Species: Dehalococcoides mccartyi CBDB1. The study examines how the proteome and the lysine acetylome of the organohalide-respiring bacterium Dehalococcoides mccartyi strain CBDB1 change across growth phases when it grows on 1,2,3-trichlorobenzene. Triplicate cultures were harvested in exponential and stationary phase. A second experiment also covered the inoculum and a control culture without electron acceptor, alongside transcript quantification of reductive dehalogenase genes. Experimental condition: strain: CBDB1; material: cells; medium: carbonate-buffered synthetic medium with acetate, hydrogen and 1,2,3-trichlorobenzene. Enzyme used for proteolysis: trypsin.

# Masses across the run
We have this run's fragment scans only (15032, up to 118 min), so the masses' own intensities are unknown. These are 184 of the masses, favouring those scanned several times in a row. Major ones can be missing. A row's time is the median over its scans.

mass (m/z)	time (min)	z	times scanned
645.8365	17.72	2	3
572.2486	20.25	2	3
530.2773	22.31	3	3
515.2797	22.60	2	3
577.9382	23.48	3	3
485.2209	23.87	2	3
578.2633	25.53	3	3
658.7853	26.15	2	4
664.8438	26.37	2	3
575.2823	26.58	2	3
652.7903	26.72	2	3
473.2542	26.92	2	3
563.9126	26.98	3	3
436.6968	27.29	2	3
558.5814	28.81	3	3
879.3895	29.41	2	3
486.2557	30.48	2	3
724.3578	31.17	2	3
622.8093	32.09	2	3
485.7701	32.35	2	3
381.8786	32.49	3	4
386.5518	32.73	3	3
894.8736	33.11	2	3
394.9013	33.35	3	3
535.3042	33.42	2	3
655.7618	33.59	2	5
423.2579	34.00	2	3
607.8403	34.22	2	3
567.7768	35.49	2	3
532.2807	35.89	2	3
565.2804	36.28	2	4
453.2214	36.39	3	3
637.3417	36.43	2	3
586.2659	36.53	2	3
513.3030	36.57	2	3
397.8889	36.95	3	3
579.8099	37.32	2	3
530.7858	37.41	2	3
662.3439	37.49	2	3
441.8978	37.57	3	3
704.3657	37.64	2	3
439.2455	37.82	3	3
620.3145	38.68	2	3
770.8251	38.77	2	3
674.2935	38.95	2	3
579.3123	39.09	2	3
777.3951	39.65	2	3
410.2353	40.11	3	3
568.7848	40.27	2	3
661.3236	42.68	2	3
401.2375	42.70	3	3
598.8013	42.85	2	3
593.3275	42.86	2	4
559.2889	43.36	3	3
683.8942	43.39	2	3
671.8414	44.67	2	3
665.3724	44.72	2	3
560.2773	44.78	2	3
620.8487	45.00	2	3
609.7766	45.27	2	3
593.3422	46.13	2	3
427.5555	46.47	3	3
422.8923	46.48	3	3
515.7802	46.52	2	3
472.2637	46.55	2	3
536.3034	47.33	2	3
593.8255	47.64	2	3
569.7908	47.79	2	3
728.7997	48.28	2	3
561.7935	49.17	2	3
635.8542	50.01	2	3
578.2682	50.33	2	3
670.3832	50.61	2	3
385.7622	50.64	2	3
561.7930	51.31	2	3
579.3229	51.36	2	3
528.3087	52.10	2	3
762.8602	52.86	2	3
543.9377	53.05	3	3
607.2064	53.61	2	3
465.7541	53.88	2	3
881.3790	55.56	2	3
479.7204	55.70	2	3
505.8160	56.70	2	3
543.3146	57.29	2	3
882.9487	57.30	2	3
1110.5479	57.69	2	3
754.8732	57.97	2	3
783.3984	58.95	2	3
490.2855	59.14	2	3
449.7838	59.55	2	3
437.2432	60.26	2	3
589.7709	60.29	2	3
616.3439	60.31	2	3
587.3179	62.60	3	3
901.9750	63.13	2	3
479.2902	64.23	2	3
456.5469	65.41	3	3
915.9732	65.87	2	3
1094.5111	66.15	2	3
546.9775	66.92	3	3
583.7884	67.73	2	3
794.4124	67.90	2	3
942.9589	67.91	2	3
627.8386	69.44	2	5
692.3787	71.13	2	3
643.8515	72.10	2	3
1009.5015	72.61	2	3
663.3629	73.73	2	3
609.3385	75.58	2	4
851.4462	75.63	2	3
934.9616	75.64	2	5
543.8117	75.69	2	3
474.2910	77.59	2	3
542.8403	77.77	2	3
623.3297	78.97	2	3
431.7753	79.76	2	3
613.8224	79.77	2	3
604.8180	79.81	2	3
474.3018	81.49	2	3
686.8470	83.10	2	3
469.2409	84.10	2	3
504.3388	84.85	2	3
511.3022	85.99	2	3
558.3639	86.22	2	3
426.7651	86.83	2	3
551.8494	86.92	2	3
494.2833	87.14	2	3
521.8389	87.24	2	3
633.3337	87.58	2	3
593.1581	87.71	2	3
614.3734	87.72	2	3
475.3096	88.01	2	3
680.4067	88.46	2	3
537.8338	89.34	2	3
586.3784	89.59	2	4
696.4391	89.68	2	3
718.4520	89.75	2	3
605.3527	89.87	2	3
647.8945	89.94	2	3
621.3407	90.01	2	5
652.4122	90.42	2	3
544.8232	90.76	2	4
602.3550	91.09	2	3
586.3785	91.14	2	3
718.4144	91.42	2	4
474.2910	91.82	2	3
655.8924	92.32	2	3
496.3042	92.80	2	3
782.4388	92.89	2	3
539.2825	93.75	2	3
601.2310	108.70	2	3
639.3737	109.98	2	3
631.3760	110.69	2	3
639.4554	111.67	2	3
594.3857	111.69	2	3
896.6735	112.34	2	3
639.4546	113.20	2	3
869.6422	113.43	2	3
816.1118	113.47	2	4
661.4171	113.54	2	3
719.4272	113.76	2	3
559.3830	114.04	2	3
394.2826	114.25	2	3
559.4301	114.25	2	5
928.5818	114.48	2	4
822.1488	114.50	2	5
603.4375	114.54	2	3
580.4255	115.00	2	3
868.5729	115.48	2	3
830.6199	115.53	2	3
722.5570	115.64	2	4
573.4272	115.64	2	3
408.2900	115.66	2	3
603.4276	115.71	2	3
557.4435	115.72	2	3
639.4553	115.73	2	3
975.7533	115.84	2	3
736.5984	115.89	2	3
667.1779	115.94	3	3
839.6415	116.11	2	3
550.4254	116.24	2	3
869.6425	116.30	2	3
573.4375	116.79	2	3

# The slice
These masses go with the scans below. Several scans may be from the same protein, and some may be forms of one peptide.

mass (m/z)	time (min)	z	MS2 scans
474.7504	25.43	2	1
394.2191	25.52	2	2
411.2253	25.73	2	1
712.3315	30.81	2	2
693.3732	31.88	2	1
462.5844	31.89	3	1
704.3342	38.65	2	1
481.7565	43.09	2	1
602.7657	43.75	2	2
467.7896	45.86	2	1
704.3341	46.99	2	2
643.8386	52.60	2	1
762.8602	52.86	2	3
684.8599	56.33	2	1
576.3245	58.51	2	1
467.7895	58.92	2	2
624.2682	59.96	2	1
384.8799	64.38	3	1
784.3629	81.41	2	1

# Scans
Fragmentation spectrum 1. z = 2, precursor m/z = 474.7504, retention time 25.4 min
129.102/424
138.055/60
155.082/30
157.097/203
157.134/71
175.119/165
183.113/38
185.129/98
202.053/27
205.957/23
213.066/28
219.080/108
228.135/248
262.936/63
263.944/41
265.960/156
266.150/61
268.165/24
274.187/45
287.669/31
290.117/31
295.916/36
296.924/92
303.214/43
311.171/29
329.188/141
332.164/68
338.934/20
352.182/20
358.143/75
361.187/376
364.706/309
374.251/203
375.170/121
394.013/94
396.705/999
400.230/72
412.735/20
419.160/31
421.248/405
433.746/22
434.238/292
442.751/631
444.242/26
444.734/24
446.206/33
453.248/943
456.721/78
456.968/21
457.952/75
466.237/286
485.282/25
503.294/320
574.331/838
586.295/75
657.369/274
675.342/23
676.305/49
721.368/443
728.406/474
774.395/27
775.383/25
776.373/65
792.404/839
Interpreted peaks: 175.119 is y1+; 303.214 is y2+; 374.251 is y3+; 503.294 is y4+; 574.331 is y5+; 287.669 is y5++; 721.368 is y6+; 361.187 is y6++; 792.404 is y7+; 396.705 is y7++; 157.097 is b1+; 228.135 is b2+; 375.170 is b3+; 446.206 is b4+; 485.282 is y4-H2O+; 657.369 is y6-CH4SO+; 329.188 is y6-CH4SO++; 352.182 is y6-H2O++; 728.406 is y7-CH4SO+; 775.383 is y7-NH3+; 364.706 is y7-CH4SO++; 311.171 is b3-CH4SO+; 129.102 is a1+; 442.751 is precursor-CH4SO++; 466.237 is precursor-NH3++; 219.080 is int. AM[Oxidation]; 290.117 is int. AM[Oxidation]A; 419.160 is int. AM[Oxidation]AE
Proposed sequence: [Carbamyl]-IAM[Oxidation]AEAKR
Assignment confidence: 0.80
Source protein: Small ribosomal subunit protein uS2 (rpsB, Q3ZZC1), if the peptide is right

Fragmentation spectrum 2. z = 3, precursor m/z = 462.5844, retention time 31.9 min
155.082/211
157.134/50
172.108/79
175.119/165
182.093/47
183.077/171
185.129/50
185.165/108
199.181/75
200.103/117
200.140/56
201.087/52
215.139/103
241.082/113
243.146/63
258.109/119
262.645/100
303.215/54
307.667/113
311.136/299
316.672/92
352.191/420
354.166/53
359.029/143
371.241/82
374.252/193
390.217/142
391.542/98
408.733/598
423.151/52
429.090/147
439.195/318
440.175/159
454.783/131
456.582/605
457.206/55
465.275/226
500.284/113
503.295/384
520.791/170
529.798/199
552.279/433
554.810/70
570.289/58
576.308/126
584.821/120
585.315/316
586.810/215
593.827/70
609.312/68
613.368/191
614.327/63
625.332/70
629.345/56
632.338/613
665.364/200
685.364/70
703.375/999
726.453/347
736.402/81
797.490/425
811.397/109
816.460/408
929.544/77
Interpreted peaks: 175.119 is y1+; 303.215 is y2+; 374.252 is y3+; 503.295 is y4+; 632.338 is y5+; 316.672 is y5++; 703.375 is y6+; 352.191 is y6++; 816.460 is y7+; 408.733 is y7++; 929.544 is y8+; 465.275 is y8++; 529.798 is y9++; 593.827 is y10++; 629.345 is y11++; 200.103 is b2+; 457.206 is b4+; 570.289 is b5+; 243.146 is y4-H2O++; 614.327 is y5-H2O+; 307.667 is y5-H2O++; 685.364 is y6-H2O+; 520.791 is y9-H2O++; 584.821 is y10-H2O++; 585.315 is y10-NH3++; 182.093 is b2-H2O+; 183.077 is b2-NH3+; 311.136 is b3-NH3+; 439.195 is b4-H2O+; 440.175 is b4-NH3+; 552.279 is b5-H2O+; 665.364 is b6-H2O+; 736.402 is b7-H2O+; 172.108 is a2+; 456.582 is precursor-H2O+++; 157.134 is int. LA-CO; 185.129 is int. LA; 201.087 is int. AE; 258.109 is int. QE
Proposed sequence: QAQEILAEEAKR
Assignment confidence: 0.99
Source protein: Small ribosomal subunit protein uS2 (rpsB, Q3ZZC1)
Likely also present: KALIEPVR (2+), giving 200.140 is b2+; 371.241 is y3+; 500.284 is y4+; 613.368 is y5+; 726.453 is y6+; 797.490 is y7+

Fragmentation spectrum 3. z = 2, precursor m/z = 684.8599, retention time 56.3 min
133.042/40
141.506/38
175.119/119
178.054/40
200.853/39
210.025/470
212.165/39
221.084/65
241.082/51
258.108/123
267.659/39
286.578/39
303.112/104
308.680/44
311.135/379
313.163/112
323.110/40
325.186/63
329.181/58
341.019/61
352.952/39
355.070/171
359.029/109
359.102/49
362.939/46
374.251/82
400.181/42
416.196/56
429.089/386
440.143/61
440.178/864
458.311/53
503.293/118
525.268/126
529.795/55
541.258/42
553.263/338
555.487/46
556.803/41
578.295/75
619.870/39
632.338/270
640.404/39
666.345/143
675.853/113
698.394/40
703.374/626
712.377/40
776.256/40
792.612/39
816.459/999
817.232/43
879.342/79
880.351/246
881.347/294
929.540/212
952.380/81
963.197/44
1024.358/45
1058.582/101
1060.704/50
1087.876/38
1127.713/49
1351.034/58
Relative to scan 2, the neutral mass is about 17.03 Da lighter. Recurring here: that scan's y1+, y3+, y4+, y5+, y6+, y7+, y8+ and y9++. Shifted by that mass: scan 2's b4+ to 440.178, b5+ to 553.263.
Interpreted peaks: 175.119 is y1+; 374.251 is y3+; 503.293 is y4+; 632.338 is y5+; 703.374 is y6+; 816.459 is y7+; 929.540 is y8+; 1058.582 is y9+; 529.795 is y9++; 311.135 is b3+; 440.178 is b4+; 553.263 is b5+; 666.345 is b6+; 525.268 is a5+; 675.853 is precursor-H2O++; 258.108 is int. QE; 329.181 is int. EAK
Proposed sequence: [Gln->pyro-Glu]-QAQEILAEEAKR
Assignment confidence: 0.99
Source protein: Small ribosomal subunit protein uS2 (rpsB, Q3ZZC1)

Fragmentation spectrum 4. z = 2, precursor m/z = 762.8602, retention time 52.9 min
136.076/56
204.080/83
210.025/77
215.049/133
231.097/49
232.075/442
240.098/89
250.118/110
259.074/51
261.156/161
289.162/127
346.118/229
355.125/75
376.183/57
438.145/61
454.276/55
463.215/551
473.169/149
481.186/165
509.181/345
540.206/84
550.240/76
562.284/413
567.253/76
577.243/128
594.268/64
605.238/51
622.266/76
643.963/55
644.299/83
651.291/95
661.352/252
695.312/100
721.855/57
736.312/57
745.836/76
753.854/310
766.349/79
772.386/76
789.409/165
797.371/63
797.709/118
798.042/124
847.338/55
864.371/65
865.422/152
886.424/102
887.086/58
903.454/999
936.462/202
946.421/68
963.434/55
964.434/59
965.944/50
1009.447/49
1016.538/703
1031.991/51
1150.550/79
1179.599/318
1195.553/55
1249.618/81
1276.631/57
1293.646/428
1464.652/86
Interpreted peaks: 261.156 is y3+; 376.183 is y4+; 463.215 is y5+; 562.284 is y6+; 661.352 is y7+; 789.409 is y8+; 903.454 is y9+; 1016.538 is y10+; 1179.599 is y11+; 1293.646 is y12+; 232.075 is b2+; 346.118 is b3+; 509.181 is b4+; 622.266 is b5+; 736.312 is b6+; 864.371 is b7+; 963.434 is b8+; 772.386 is y8-NH3+; 886.424 is y9-NH3+; 605.238 is b5-NH3+; 847.338 is b7-NH3+; 204.080 is a2+; 481.186 is a4+; 594.268 is a5+; 753.854 is precursor-H2O++; 438.145 is int. C[Carbamidomethyl]NY; 136.076 is Y immonium; 964.434 is b8+ iso1
Proposed sequence: AC[Carbamidomethyl]NYINQVVSDGGK
Assignment confidence: 0.99
Source protein: Small ribosomal subunit protein uS2 (rpsB, Q3ZZC1)
Likely also present: QM[Oxidation]VDVATLTGAC[Carbamidomethyl]SR (2+), giving 550.240 is y5+; 651.291 is y6+; 865.422 is y8+; 936.462 is y9+; 1150.550 is y11+; 1249.618 is y12+

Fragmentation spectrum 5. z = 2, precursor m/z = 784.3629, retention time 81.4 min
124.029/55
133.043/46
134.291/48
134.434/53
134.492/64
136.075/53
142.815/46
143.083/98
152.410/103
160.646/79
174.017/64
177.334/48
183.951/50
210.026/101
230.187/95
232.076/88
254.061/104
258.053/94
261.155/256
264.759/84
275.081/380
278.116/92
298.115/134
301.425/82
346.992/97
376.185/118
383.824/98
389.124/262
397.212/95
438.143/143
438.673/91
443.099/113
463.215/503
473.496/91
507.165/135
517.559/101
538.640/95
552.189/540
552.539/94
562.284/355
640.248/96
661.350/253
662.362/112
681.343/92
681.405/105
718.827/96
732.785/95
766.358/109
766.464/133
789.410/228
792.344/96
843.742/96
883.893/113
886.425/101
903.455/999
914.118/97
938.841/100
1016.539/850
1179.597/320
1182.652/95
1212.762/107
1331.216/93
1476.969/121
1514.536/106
Relative to scan 4, the neutral mass is about 43.01 Da heavier. Recurring here: that scan's y4+, y5+, y6+, y7+, y8+, y9+, y10+ and y11+. Shifted by that mass: that scan's b2+ to 275.081, b3+ to 389.124, b4+ to 552.189.
Interpreted peaks: 261.155 is y3+; 376.185 is y4+; 463.215 is y5+; 562.284 is y6+; 661.350 is y7+; 789.410 is y8+; 903.455 is y9+; 1016.539 is y10+; 1179.597 is y11+; 275.081 is b2+; 389.124 is b3+; 552.189 is b4+; 886.425 is y9-NH3+; 718.827 is y13-NH3++; 438.143 is int. C[Carbamidomethyl]NY; 133.043 is C(cam) immonium; 136.075 is Y immonium
Proposed sequence: [Carbamyl]-AC[Carbamidomethyl]NYINQVVSDGGK
Assignment confidence: 0.90
Source protein: Small ribosomal subunit protein uS2 (rpsB, Q3ZZC1)

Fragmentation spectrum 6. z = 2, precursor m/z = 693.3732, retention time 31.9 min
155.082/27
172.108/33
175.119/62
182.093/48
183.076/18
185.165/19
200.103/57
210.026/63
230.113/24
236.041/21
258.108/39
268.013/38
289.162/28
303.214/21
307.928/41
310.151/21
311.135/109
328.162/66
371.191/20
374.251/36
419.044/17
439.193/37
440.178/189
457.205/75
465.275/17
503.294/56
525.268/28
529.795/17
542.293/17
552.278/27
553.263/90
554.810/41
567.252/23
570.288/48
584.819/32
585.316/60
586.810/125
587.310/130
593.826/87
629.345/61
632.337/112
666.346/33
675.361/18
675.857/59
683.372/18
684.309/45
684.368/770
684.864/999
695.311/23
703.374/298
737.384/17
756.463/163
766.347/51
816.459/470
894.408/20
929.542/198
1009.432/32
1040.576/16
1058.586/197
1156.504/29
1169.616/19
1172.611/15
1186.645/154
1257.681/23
The same neutral mass as scan 2, at another charge and at about the same time. Recurring here: that scan's y5+, y6+, y7+, y8+, y8++, y9++, y10++ and y11++.
Interpreted peaks: 175.119 is y1+; 303.214 is y2+; 374.251 is y3+; 503.294 is y4+; 632.337 is y5+; 703.374 is y6+; 816.459 is y7+; 929.542 is y8+; 465.275 is y8++; 1058.586 is y9+; 529.795 is y9++; 1186.645 is y10+; 593.826 is y10++; 1257.681 is y11+; 629.345 is y11++; 200.103 is b2+; 328.162 is b3+; 457.205 is b4+; 570.288 is b5+; 683.372 is b6+; 1040.576 is y9-H2O+; 1169.616 is y10-NH3+; 584.819 is y10-H2O++; 585.316 is y10-NH3++; 182.093 is b2-H2O+; 183.076 is b2-NH3+; 310.151 is b3-H2O+; 311.135 is b3-NH3+; 439.193 is b4-H2O+; 440.178 is b4-NH3+; 552.278 is b5-H2O+; 553.263 is b5-NH3+; 666.346 is b6-NH3+; 737.384 is b7-NH3+; 172.108 is a2+; 542.293 is a5+; 684.368 is precursor-H2O++; 684.864 is precursor-NH3++; 230.113 is int. QE-CO; 258.108 is int. QE; 371.191 is int. QEI
Proposed sequence: QAQEILAEEAKR
Assignment confidence: 0.99
Source protein: Small ribosomal subunit protein uS2 (rpsB, Q3ZZC1)

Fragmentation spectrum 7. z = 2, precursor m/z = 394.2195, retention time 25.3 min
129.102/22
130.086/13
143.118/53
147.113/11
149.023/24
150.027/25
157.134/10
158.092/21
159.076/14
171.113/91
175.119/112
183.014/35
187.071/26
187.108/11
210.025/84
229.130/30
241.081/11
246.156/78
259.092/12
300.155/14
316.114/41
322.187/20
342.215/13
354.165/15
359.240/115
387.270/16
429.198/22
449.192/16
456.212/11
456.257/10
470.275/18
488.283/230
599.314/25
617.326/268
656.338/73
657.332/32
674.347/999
Interpreted peaks: 175.119 is y1+; 246.156 is y2+; 359.240 is y3+; 488.283 is y4+; 617.326 is y5+; 674.347 is y6+; 171.113 is b2+; 300.155 is b3+; 429.198 is b4+; 158.092 is y1-NH3+; 229.130 is y2-NH3+; 342.215 is y3-NH3+; 470.275 is y4-H2O+; 599.314 is y5-H2O+; 656.338 is y6-H2O+; 143.118 is a2+; 159.076 is int. GE-CO; 187.071 is int. GE; 241.081 is int. EE-H2O; 259.092 is int. EE; 316.114 is int. GEE
Proposed sequence: LGEEIAR
Assignment confidence: 0.99
Source protein: Small ribosomal subunit protein uS2 (rpsB, Q3ZZC1)

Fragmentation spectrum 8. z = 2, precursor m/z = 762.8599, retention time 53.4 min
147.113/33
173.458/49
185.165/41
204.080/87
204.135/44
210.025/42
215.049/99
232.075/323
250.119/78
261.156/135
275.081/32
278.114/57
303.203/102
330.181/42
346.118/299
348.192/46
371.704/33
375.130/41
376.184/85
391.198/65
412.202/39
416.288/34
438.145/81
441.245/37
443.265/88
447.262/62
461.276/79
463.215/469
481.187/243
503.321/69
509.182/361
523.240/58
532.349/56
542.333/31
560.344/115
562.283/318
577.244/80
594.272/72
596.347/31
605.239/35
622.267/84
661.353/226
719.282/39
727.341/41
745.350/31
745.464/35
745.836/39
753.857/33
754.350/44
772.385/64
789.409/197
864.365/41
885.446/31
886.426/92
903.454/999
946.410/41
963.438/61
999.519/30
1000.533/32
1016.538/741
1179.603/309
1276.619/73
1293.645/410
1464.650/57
Same precursor as scan 4. Recurring here: scan 4's y5+, y6+, y7+, y8+, y9+, y10+, y11+ and y12+.
Interpreted peaks: 147.113 is y1+; 204.135 is y2+; 261.156 is y3+; 376.184 is y4+; 463.215 is y5+; 562.283 is y6+; 661.353 is y7+; 789.409 is y8+; 903.454 is y9+; 1016.538 is y10+; 1179.603 is y11+; 1293.645 is y12+; 727.341 is y13++; 232.075 is b2+; 346.118 is b3+; 509.182 is b4+; 622.267 is b5+; 864.365 is b7+; 963.438 is b8+; 772.385 is y8-NH3+; 885.446 is y9-H2O+; 886.426 is y9-NH3+; 999.519 is y10-NH3+; 1276.619 is y12-NH3+; 605.239 is b5-NH3+; 719.282 is b6-NH3+; 946.410 is b8-NH3+; 204.080 is a2+; 481.187 is a4+; 594.272 is a5+; 753.857 is precursor-H2O++; 754.350 is precursor-NH3++; 250.119 is int. NY-CO; 275.081 is int. C[Carbamidomethyl]N; 278.114 is int. NY; 391.198 is int. NYI; 438.145 is int. C[Carbamidomethyl]NY; 441.245 is int. NQVV
Proposed sequence: AC[Carbamidomethyl]NYINQVVSDGGK
Assignment confidence: 0.99
Source protein: Small ribosomal subunit protein uS2 (rpsB, Q3ZZC1)

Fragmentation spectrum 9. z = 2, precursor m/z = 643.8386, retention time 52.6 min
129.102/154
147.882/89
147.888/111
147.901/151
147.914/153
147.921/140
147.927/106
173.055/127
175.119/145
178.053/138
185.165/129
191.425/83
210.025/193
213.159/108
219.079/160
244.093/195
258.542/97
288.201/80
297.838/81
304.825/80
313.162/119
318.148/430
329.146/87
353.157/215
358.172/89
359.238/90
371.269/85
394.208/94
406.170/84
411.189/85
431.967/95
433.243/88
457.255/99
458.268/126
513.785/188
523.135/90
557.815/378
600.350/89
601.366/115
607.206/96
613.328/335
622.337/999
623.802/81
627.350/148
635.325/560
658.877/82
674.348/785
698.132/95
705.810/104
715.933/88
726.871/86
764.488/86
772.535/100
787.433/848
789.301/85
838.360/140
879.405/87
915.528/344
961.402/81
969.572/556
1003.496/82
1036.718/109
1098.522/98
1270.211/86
Against scan 7, this peptide measures about 499.24 Da heavier. Recurring here: that scan's y1+, y3+ and y6+.
Interpreted peaks: 175.119 is y1+; 359.238 is y3+; 674.348 is y6+; 787.433 is y7+; 915.528 is y8+; 458.268 is y8++; 557.815 is y10++; 173.055 is b1+; 244.093 is b2+; 613.328 is b5+; 513.785 is y9-NH3++; 635.325 is precursor-NH3++
Proposed sequence: [Carbamyl]-EAQKLGEEIAR
Assignment confidence: 0.85
Source protein: Small ribosomal subunit protein uS2 (rpsB, Q3ZZC1)

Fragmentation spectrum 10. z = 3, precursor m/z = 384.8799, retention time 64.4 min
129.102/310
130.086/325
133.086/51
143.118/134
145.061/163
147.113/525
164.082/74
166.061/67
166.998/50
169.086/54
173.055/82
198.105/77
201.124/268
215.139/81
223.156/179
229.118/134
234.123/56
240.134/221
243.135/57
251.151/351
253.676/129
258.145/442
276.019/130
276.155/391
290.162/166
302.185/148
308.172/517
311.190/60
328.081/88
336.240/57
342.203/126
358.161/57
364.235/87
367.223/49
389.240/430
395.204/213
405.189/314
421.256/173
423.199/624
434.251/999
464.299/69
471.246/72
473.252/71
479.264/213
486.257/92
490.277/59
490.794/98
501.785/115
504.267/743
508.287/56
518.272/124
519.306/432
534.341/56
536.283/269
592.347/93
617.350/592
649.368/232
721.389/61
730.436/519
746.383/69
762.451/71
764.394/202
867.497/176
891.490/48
Interpreted peaks: 147.113 is y1+; 276.155 is y2+; 389.240 is y3+; 504.267 is y4+; 617.350 is y5+; 730.436 is y6+; 867.497 is y7+; 434.251 is y7++; 490.794 is y8++; 519.306 is y9++; 173.055 is b2+; 423.199 is b4+; 536.283 is b5+; 649.368 is b6+; 764.394 is b7+; 129.102 is y1-H2O+; 130.086 is y1-NH3+; 486.257 is y4-H2O+; 405.189 is b4-H2O+; 518.272 is b5-H2O+; 746.383 is b7-H2O+; 145.061 is a2+; 258.145 is a3+; 395.204 is a4+; 508.287 is a5+; 201.124 is int. ID-CO; 215.139 is int. LE-CO; 223.156 is int. IH-CO; 229.118 is int. ID; 243.135 is int. LE; 251.151 is int. IH; 308.172 is int. GIH; 342.203 is int. IID; 358.161 is int. DLE; 364.235 is int. IHI; 421.256 is int. GIHI; 471.246 is int. IDLE; 479.264 is int. HIID
Proposed sequence: N[Deamidated]GIHIIDLEK
Assignment confidence: 0.99
Source protein: Small ribosomal subunit protein uS2 (rpsB, Q3ZZC1)

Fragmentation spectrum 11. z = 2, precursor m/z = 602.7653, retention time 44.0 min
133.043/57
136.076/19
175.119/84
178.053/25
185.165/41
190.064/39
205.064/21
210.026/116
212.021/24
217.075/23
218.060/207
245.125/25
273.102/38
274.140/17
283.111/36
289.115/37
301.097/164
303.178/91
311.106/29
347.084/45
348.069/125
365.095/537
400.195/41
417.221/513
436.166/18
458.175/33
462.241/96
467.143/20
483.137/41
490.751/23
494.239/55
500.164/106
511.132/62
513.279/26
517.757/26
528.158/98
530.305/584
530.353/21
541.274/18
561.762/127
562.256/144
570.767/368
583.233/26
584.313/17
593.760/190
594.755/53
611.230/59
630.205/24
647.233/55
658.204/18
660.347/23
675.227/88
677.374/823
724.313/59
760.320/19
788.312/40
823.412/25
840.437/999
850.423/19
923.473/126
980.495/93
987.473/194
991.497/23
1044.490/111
Interpreted peaks: 175.119 is y1+; 303.178 is y2+; 417.221 is y3+; 530.305 is y4+; 677.374 is y5+; 840.437 is y6+; 987.473 is y7+; 494.239 is y7++; 1044.490 is y8+; 218.060 is b2+; 365.095 is b3+; 528.158 is b4+; 675.227 is b5+; 788.312 is b6+; 400.195 is y3-NH3+; 513.279 is y4-NH3+; 660.347 is y5-NH3+; 823.412 is y6-NH3+; 923.473 is y7-CH4SO+; 462.241 is y7-CH4SO++; 980.495 is y8-CH4SO+; 301.097 is b3-CH4SO+; 347.084 is b3-H2O+; 611.230 is b5-CH4SO+; 724.313 is b6-CH4SO+; 133.043 is a1+; 190.064 is a2+; 500.164 is a4+; 647.233 is a5+; 760.320 is a6+; 570.767 is precursor-CH4SO++; 593.760 is precursor-H2O++; 205.064 is int. GM[Oxidation]; 283.111 is int. M[Oxidation]Y-CO; 311.106 is int. M[Oxidation]Y; 458.175 is int. M[Oxidation]YF; 136.076 is Y immonium
Proposed sequence: C[Carbamidomethyl]GM[Oxidation]YFINQR
Assignment confidence: 0.99
Source protein: Small ribosomal subunit protein uS2 (rpsB, Q3ZZC1)

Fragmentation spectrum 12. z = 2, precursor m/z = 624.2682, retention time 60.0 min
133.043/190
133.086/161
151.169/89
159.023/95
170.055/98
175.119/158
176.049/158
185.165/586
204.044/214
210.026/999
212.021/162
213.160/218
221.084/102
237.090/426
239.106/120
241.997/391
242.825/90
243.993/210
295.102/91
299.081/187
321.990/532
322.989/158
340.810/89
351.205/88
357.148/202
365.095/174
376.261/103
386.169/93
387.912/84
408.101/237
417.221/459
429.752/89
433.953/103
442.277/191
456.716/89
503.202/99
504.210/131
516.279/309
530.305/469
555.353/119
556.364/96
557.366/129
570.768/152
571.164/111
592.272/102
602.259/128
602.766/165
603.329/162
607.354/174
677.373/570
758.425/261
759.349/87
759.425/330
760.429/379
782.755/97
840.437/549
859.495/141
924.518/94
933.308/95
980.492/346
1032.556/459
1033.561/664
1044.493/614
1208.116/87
Compared with scan 11, the neutral mass is about 43.01 Da heavier. Recurring here: that scan's y1+, y3+, y4+, y5+, y6+ and y8+. Moved by the same mass: scan 11's b3+ to 408.101, b4+ to 571.164.
Interpreted peaks: 175.119 is y1+; 417.221 is y3+; 530.305 is y4+; 677.373 is y5+; 840.437 is y6+; 1044.493 is y8+; 204.044 is b1+; 408.101 is b3+; 571.164 is b4+; 980.492 is y8-CH4SO+; 176.049 is a1+; 592.272 is precursor-CH4SO++; 133.043 is C(cam) immonium
Proposed sequence: [Carbamyl]-C[Carbamidomethyl]GM[Oxidation]YFINQR
Assignment confidence: 0.90
Source protein: Small ribosomal subunit protein uS2 (rpsB, Q3ZZC1)

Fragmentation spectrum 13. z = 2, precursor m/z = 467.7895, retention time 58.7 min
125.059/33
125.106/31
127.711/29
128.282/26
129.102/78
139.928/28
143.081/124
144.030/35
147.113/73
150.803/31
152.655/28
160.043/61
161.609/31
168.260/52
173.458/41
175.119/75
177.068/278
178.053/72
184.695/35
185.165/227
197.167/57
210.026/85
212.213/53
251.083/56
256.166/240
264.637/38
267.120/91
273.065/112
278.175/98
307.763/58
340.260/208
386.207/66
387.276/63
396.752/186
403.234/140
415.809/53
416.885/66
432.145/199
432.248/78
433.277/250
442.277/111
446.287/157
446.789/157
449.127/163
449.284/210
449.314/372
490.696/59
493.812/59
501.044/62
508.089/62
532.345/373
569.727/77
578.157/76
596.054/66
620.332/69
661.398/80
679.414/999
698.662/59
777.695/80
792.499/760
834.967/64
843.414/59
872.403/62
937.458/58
Interpreted peaks: 147.113 is y1+; 433.277 is y4+; 532.345 is y5+; 679.414 is y6+; 792.499 is y7+; 396.752 is y7++; 143.081 is b1+; 256.166 is b2+; 403.234 is b3+; 129.102 is y1-H2O+; 661.398 is y6-H2O+
Proposed sequence: [Carbamyl]-VLFVGTKK
Assignment confidence: 0.85
Source protein: Small ribosomal subunit protein uS2 (rpsB, Q3ZZC1)

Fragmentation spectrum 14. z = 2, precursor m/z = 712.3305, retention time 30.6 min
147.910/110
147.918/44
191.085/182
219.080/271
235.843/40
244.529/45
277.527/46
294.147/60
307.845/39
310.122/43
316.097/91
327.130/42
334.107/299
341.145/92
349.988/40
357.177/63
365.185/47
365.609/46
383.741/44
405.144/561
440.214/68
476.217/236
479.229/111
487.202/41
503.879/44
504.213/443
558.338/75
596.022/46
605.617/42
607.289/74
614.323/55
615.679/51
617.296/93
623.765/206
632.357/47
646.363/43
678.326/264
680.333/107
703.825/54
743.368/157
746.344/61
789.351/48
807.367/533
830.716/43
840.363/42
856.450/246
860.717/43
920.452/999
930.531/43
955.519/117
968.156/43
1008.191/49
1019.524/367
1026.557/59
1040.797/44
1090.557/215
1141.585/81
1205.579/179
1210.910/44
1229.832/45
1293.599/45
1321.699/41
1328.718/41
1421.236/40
Interpreted peaks: 294.147 is y2+; 365.185 is y3+; 479.229 is y4+; 607.289 is y5+; 678.326 is y6+; 807.367 is y7+; 920.452 is y8+; 1019.524 is y9+; 1090.557 is y10+; 1205.579 is y11+; 219.080 is b2+; 334.107 is b3+; 405.144 is b4+; 504.213 is b5+; 617.296 is b6+; 746.344 is b7+; 614.323 is y6-CH4SO+; 743.368 is y7-CH4SO+; 789.351 is y7-H2O+; 856.450 is y8-CH4SO+; 955.519 is y9-CH4SO+; 1026.557 is y10-CH4SO+; 1141.585 is y11-CH4SO+; 316.097 is b3-H2O+; 341.145 is b4-CH4SO+; 440.214 is b5-CH4SO+; 191.085 is a2+; 476.217 is a5+; 680.333 is precursor-CH4SO++; 703.825 is precursor-NH3++; 357.177 is int. ADAV
Proposed sequence: M[Oxidation]ADAVIEAQNAM[Oxidation]K
Assignment confidence: 0.99
Source protein: Small ribosomal subunit protein uS2 (rpsB, Q3ZZC1)

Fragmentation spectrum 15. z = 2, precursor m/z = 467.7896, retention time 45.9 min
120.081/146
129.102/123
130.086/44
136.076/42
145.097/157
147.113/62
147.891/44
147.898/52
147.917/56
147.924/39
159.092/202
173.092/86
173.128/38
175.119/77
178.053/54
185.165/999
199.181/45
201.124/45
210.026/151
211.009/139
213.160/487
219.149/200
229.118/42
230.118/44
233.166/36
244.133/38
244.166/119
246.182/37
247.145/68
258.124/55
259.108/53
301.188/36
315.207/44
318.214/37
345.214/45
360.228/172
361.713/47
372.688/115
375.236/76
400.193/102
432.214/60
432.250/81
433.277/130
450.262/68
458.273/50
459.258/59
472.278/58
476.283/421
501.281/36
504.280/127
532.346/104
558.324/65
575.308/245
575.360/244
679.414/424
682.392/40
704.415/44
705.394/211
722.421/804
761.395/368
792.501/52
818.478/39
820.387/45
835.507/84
Interpreted peaks: 147.113 is y1+; 318.214 is y2+; 476.283 is y4+; 722.421 is y6+; 361.713 is y6++; 835.507 is y7+; 213.160 is b2+; 360.228 is b3+; 129.102 is y1-H2O+; 130.086 is y1-NH3+; 301.188 is y2-NH3+; 458.273 is y4-H2O+; 459.258 is y4-NH3+; 558.324 is y5-NH3+; 704.415 is y6-H2O+; 705.394 is y6-NH3+; 818.478 is y7-NH3+; 185.165 is a2+; 219.149 is int. FV-CO; 247.145 is int. FV; 120.081 is F immonium
Proposed sequence: VLFVGTK[Carbamyl]K
Assignment confidence: 0.90
Source protein: Small ribosomal subunit protein uS2 (rpsB, Q3ZZC1)

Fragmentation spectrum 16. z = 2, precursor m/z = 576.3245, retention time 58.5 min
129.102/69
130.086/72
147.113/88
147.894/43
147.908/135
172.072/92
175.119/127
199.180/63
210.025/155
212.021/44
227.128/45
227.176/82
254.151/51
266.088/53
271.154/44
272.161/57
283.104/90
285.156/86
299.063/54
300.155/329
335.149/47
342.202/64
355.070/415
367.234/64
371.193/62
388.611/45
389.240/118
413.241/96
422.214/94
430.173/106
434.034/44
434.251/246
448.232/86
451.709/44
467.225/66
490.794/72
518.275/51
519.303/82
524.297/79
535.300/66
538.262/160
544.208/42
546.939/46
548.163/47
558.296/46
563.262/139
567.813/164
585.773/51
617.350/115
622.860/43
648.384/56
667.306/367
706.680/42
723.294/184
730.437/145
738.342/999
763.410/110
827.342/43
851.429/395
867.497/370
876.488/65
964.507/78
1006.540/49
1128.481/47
Relative to scan 10, the neutral mass is about 0.98 Da lighter. The peaks in common include that scan's y1+, y3+, y5+, y6+, y7+, y7++, y8++ and y9++. Shifted by that mass: that scan's b2+ to 172.072, b4+ to 422.214, b5+ to 535.300, b6+ to 648.384, b7+ to 763.410.
Interpreted peaks: 147.113 is y1+; 389.240 is y3+; 617.350 is y5+; 730.437 is y6+; 867.497 is y7+; 434.251 is y7++; 490.794 is y8++; 519.303 is y9++; 172.072 is b2+; 285.156 is b3+; 422.214 is b4+; 535.300 is b5+; 648.384 is b6+; 763.410 is b7+; 876.488 is b8+; 129.102 is y1-H2O+; 130.086 is y1-NH3+; 518.275 is b5-NH3+; 567.813 is precursor-NH3++; 342.202 is int. IID
Proposed sequence: NGIHIIDLEK
Assignment confidence: 0.99
Source protein: Small ribosomal subunit protein uS2 (rpsB, Q3ZZC1)
Likely also present: ADLLAEAYER (2+), giving 175.119 is y1+; 300.155 is b3+; 413.241 is b4+; 467.225 is y3+; 538.262 is y4+; 667.306 is y5+; 738.342 is y6+; 851.429 is y7+; 964.507 is y8+

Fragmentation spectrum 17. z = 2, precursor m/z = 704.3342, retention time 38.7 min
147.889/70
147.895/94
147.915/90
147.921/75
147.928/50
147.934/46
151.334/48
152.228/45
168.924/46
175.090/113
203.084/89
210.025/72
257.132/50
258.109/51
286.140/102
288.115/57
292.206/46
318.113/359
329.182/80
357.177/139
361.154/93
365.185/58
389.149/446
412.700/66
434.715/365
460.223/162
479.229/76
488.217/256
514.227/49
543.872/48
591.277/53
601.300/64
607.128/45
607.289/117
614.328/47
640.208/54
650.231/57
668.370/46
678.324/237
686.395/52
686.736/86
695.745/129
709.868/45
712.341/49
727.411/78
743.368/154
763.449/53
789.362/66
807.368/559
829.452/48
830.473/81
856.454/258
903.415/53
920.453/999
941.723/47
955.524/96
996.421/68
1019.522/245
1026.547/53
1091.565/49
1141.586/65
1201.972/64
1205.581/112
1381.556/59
Compared with scan 14, this peptide measures about 15.99 Da lighter. Shared peaks include that scan's y3+, y4+, y5+, y6+, y7+, y8+, y9+ and y11+. Moved by the same mass: scan 14's b2+ to 203.084, b3+ to 318.113, b4+ to 389.149, b5+ to 488.217, b6+ to 601.300.
Interpreted peaks: 365.185 is y3+; 479.229 is y4+; 607.289 is y5+; 678.324 is y6+; 807.368 is y7+; 920.453 is y8+; 1019.522 is y9+; 1205.581 is y11+; 203.084 is b2+; 318.113 is b3+; 389.149 is b4+; 488.217 is b5+; 601.300 is b6+; 614.328 is y6-CH4SO+; 743.368 is y7-CH4SO+; 789.362 is y7-H2O+; 856.454 is y8-CH4SO+; 903.415 is y8-NH3+; 955.524 is y9-CH4SO+; 1141.586 is y11-CH4SO+; 712.341 is b7-H2O+; 175.090 is a2+; 361.154 is a4+; 460.223 is a5+; 258.109 is int. ADA; 286.140 is int. DAV; 357.177 is int. ADAV
Proposed sequence: MADAVIEAQNAM[Oxidation]K
Assignment confidence: 0.99
Source protein: Small ribosomal subunit protein uS2 (rpsB, Q3ZZC1)

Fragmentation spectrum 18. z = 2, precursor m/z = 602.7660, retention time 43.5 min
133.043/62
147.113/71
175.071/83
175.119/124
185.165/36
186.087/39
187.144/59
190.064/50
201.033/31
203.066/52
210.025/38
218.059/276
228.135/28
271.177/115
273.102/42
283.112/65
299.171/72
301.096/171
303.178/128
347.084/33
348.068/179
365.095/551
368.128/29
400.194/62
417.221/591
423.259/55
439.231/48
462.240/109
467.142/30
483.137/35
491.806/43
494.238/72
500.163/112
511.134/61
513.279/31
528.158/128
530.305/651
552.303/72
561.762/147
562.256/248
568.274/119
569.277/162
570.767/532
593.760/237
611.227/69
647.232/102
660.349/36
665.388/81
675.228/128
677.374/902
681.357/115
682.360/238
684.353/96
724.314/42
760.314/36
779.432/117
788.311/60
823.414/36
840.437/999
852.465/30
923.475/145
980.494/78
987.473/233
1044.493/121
The same precursor as scan 11. Shared peaks include scan 11's y2+, y3+, y4+, y5+, y6+, y7+, y7++ and y8+.
Interpreted peaks: 175.119 is y1+; 303.178 is y2+; 417.221 is y3+; 530.305 is y4+; 677.374 is y5+; 840.437 is y6+; 987.473 is y7+; 494.238 is y7++; 1044.493 is y8+; 218.059 is b2+; 365.095 is b3+; 528.158 is b4+; 675.228 is b5+; 788.311 is b6+; 400.194 is y3-NH3+; 513.279 is y4-NH3+; 660.349 is y5-NH3+; 823.414 is y6-NH3+; 923.475 is y7-CH4SO+; 462.240 is y7-CH4SO++; 980.494 is y8-CH4SO+; 301.096 is b3-CH4SO+; 347.084 is b3-H2O+; 611.227 is b5-CH4SO+; 724.314 is b6-CH4SO+; 133.043 is a1+; 190.064 is a2+; 500.163 is a4+; 647.232 is a5+; 760.314 is a6+; 570.767 is precursor-CH4SO++; 593.760 is precursor-H2O++; 228.135 is int. IN; 368.128 is int. GM[Oxidation]Y
Proposed sequence: C[Carbamidomethyl]GM[Oxidation]YFINQR
Assignment confidence: 0.99
Source protein: Small ribosomal subunit protein uS2 (rpsB, Q3ZZC1)

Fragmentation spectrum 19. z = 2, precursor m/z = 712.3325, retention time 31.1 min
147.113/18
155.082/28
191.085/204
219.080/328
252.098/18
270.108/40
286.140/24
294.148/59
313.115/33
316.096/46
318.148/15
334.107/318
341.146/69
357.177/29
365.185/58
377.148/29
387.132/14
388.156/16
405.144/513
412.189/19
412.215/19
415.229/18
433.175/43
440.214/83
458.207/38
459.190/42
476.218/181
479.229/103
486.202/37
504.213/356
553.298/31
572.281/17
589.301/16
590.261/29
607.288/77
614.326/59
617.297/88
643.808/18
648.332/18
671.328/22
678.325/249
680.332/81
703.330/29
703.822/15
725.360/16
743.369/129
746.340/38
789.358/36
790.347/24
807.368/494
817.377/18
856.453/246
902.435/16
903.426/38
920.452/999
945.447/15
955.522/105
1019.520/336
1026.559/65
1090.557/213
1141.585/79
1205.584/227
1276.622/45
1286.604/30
Same precursor as scan 14. Recurring here: that scan's y4+, y5+, y6+, y7+, y8+, y9+, y10+ and y11+.
Interpreted peaks: 147.113 is y1+; 294.148 is y2+; 365.185 is y3+; 479.229 is y4+; 607.288 is y5+; 678.325 is y6+; 807.368 is y7+; 920.452 is y8+; 1019.520 is y9+; 1090.557 is y10+; 1205.584 is y11+; 1276.622 is y12+; 219.080 is b2+; 334.107 is b3+; 405.144 is b4+; 504.213 is b5+; 617.297 is b6+; 746.340 is b7+; 817.377 is b8+; 415.229 is y4-CH4SO+; 590.261 is y5-NH3+; 614.326 is y6-CH4SO+; 743.369 is y7-CH4SO+; 789.358 is y7-H2O+; 790.347 is y7-NH3+; 856.453 is y8-CH4SO+; 902.435 is y8-H2O+; 903.426 is y8-NH3+; 955.522 is y9-CH4SO+; 1026.559 is y10-CH4SO+; 1141.585 is y11-CH4SO+; 155.082 is b2-CH4SO+; 270.108 is b3-CH4SO+; 316.096 is b3-H2O+; 341.146 is b4-CH4SO+; 387.132 is b4-H2O+; 440.214 is b5-CH4SO+; 486.202 is b5-H2O+; 553.298 is b6-CH4SO+; 191.085 is a2+; 377.148 is a4+; 476.218 is a5+; 589.301 is a6+; 680.332 is precursor-CH4SO++; 703.330 is precursor-H2O++; 703.822 is precursor-NH3++; 286.140 is int. DAV; 357.177 is int. ADAV
Proposed sequence: M[Oxidation]ADAVIEAQNAM[Oxidation]K
Assignment confidence: 0.99
Source protein: Small ribosomal subunit protein uS2 (rpsB, Q3ZZC1)

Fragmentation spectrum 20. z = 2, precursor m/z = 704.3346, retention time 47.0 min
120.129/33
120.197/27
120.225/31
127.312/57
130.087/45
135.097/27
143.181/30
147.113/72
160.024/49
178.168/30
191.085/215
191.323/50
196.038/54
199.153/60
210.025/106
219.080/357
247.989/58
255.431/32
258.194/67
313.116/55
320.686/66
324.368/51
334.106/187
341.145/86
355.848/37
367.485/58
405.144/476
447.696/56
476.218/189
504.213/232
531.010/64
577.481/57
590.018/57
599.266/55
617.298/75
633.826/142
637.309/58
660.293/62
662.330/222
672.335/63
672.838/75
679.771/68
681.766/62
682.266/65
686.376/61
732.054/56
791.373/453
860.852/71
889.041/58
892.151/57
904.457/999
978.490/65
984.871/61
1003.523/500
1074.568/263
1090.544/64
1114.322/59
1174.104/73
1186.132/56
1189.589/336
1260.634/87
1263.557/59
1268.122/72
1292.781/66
Against scan 14, the neutral mass is about 15.99 Da lighter. The peaks in common include that scan's b2+, b3+, b4+, b5+ and b6+. Moved by the same mass: that scan's y6+ to 662.330, y7+ to 791.373, y8+ to 904.457, y9+ to 1003.523, y10+ to 1074.568.
Interpreted peaks: 147.113 is y1+; 662.330 is y6+; 791.373 is y7+; 904.457 is y8+; 1003.523 is y9+; 1074.568 is y10+; 1189.589 is y11+; 1260.634 is y12+; 219.080 is b2+; 334.106 is b3+; 405.144 is b4+; 504.213 is b5+; 617.298 is b6+; 130.087 is y1-NH3+; 341.145 is b4-CH4SO+; 191.085 is a2+; 476.218 is a5+; 672.335 is precursor-CH4SO++; 672.838 is precursor-CH4SO++ iso1
Proposed sequence: M[Oxidation]ADAVIEAQNAMK
Assignment confidence: 0.99
Source protein: Small ribosomal subunit protein uS2 (rpsB, Q3ZZC1)

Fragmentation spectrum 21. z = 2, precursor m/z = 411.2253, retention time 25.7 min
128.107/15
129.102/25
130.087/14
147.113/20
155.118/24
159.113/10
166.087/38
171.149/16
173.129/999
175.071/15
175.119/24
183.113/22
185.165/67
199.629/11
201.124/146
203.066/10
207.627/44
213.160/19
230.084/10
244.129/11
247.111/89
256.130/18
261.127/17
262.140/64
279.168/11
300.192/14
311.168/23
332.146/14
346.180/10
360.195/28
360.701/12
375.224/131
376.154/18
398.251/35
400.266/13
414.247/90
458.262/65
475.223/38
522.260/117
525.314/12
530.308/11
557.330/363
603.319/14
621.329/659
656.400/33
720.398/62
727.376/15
Interpreted peaks: 147.113 is y1+; 262.140 is y2+; 375.224 is y3+; 522.260 is y4+; 621.329 is y5+; 311.168 is y5++; 720.398 is y6+; 360.701 is y6++; 201.124 is b2+; 300.192 is b3+; 129.102 is y1-H2O+; 130.087 is y1-NH3+; 244.129 is y2-H2O+; 458.262 is y4-CH4SO+; 557.330 is y5-CH4SO+; 603.319 is y5-H2O+; 279.168 is y5-CH4SO++; 656.400 is y6-CH4SO+; 183.113 is b2-H2O+; 173.129 is a2+; 247.111 is int. VM[Oxidation]; 261.127 is int. M[Oxidation]L; 346.180 is int. VVM[Oxidation]; 360.195 is int. VM[Oxidation]L; 376.154 is int. M[Oxidation]LD; 475.223 is int. VM[Oxidation]LD
Proposed sequence: TVVM[Oxidation]LDK
Assignment confidence: 0.99
Source protein: Small ribosomal subunit protein uS2 (rpsB, Q3ZZC1)

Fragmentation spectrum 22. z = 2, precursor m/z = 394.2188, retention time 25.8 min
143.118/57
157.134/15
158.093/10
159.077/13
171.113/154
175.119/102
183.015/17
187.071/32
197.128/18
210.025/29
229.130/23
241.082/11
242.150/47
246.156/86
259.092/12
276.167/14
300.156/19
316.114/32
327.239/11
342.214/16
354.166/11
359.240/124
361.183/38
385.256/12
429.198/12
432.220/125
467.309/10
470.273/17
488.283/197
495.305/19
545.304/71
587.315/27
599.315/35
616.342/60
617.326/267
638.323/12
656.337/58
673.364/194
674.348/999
Same precursor as scan 7. Recurring here: that scan's b3+, b4+, y1+, y2+, y3+, y4+, y5+ and y6+.
Interpreted peaks: 175.119 is y1+; 246.156 is y2+; 359.240 is y3+; 488.283 is y4+; 617.326 is y5+; 674.348 is y6+; 171.113 is b2+; 300.156 is b3+; 429.198 is b4+; 158.093 is y1-NH3+; 229.130 is y2-NH3+; 342.214 is y3-NH3+; 470.273 is y4-H2O+; 599.315 is y5-H2O+; 656.337 is y6-H2O+; 143.118 is a2+; 159.077 is int. GE-CO; 187.071 is int. GE; 241.082 is int. EE-H2O; 259.092 is int. EE; 316.114 is int. GEE
Proposed sequence: LGEEIAR
Assignment confidence: 0.99
Source protein: Small ribosomal subunit protein uS2 (rpsB, Q3ZZC1)

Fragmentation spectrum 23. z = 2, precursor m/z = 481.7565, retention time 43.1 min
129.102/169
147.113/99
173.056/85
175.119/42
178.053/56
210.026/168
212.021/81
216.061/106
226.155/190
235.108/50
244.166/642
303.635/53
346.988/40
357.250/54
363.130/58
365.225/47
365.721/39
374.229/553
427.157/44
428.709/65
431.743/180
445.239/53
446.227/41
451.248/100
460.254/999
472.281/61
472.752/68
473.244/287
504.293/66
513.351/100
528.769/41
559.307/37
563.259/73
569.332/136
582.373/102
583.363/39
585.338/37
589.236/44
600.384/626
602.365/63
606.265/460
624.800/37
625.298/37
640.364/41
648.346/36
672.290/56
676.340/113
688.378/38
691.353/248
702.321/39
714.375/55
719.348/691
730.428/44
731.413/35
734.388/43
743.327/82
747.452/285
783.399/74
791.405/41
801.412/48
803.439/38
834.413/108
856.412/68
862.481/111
Interpreted peaks: 147.113 is y1+; 244.166 is y2+; 357.250 is y3+; 513.351 is y4+; 600.384 is y5+; 747.452 is y6+; 374.229 is y6++; 862.481 is y7+; 431.743 is y7++; 216.061 is b2+; 363.130 is b3+; 606.265 is b5+; 303.635 is b5++; 719.348 is b6+; 129.102 is y1-H2O+; 226.155 is y2-H2O+; 582.373 is y5-H2O+; 730.428 is y6-NH3+; 365.225 is y6-H2O++; 589.236 is b5-NH3+; 702.321 is b6-NH3+; 691.353 is a6+; 472.752 is precursor-H2O++; 473.244 is precursor-NH3++; 235.108 is int. FS; 504.293 is int. FSRL
Proposed sequence: [Carbamyl]-GDFSRLPK
Assignment confidence: 0.90
Source protein: Small ribosomal subunit protein uS2 (rpsB, Q3ZZC1)

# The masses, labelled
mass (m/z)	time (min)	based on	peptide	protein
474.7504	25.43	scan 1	[Carbamyl]-IAM[Oxidation]AEAKR (uncertain)	rpsB, if the peptide is right
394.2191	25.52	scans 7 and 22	LGEEIAR	rpsB
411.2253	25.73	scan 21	TVVM[Oxidation]LDK	rpsB
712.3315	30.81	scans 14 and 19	M[Oxidation]ADAVIEAQNAM[Oxidation]K	rpsB
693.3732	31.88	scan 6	QAQEILAEEAKR	rpsB
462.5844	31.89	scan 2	QAQEILAEEAKR	rpsB
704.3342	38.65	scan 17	MADAVIEAQNAM[Oxidation]K	rpsB
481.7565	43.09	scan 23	[Carbamyl]-GDFSRLPK	rpsB
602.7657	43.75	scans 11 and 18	C[Carbamidomethyl]GM[Oxidation]YFINQR	rpsB
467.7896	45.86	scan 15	VLFVGTK[Carbamyl]K	rpsB
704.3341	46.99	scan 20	M[Oxidation]ADAVIEAQNAMK	rpsB
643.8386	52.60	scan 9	[Carbamyl]-EAQKLGEEIAR	rpsB
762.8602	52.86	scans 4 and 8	AC[Carbamidomethyl]NYINQVVSDGGK	rpsB
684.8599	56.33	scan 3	[Gln->pyro-Glu]-QAQEILAEEAKR	rpsB
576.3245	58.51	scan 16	NGIHIIDLEK	rpsB
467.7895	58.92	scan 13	[Carbamyl]-VLFVGTKK	rpsB
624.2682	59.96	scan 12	[Carbamyl]-C[Carbamidomethyl]GM[Oxidation]YFINQR	rpsB
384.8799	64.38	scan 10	N[Deamidated]GIHIIDLEK	rpsB
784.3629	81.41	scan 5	[Carbamyl]-AC[Carbamidomethyl]NYINQVVSDGGK	rpsB

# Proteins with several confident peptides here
- Scans 2, 3, 4, 5, 6, 7, 8, 9, 10, 11, 12, 13, 14, 15, 16, 17, 18, 19, 20, 21, 22 and 23: 10 peptides of Small ribosomal subunit protein uS2 (rpsB, Q3ZZC1). These scans cover residues 36-95, 124-131, 133-143 and 217-229 of its 245 residues. Scan 1 may belong here too.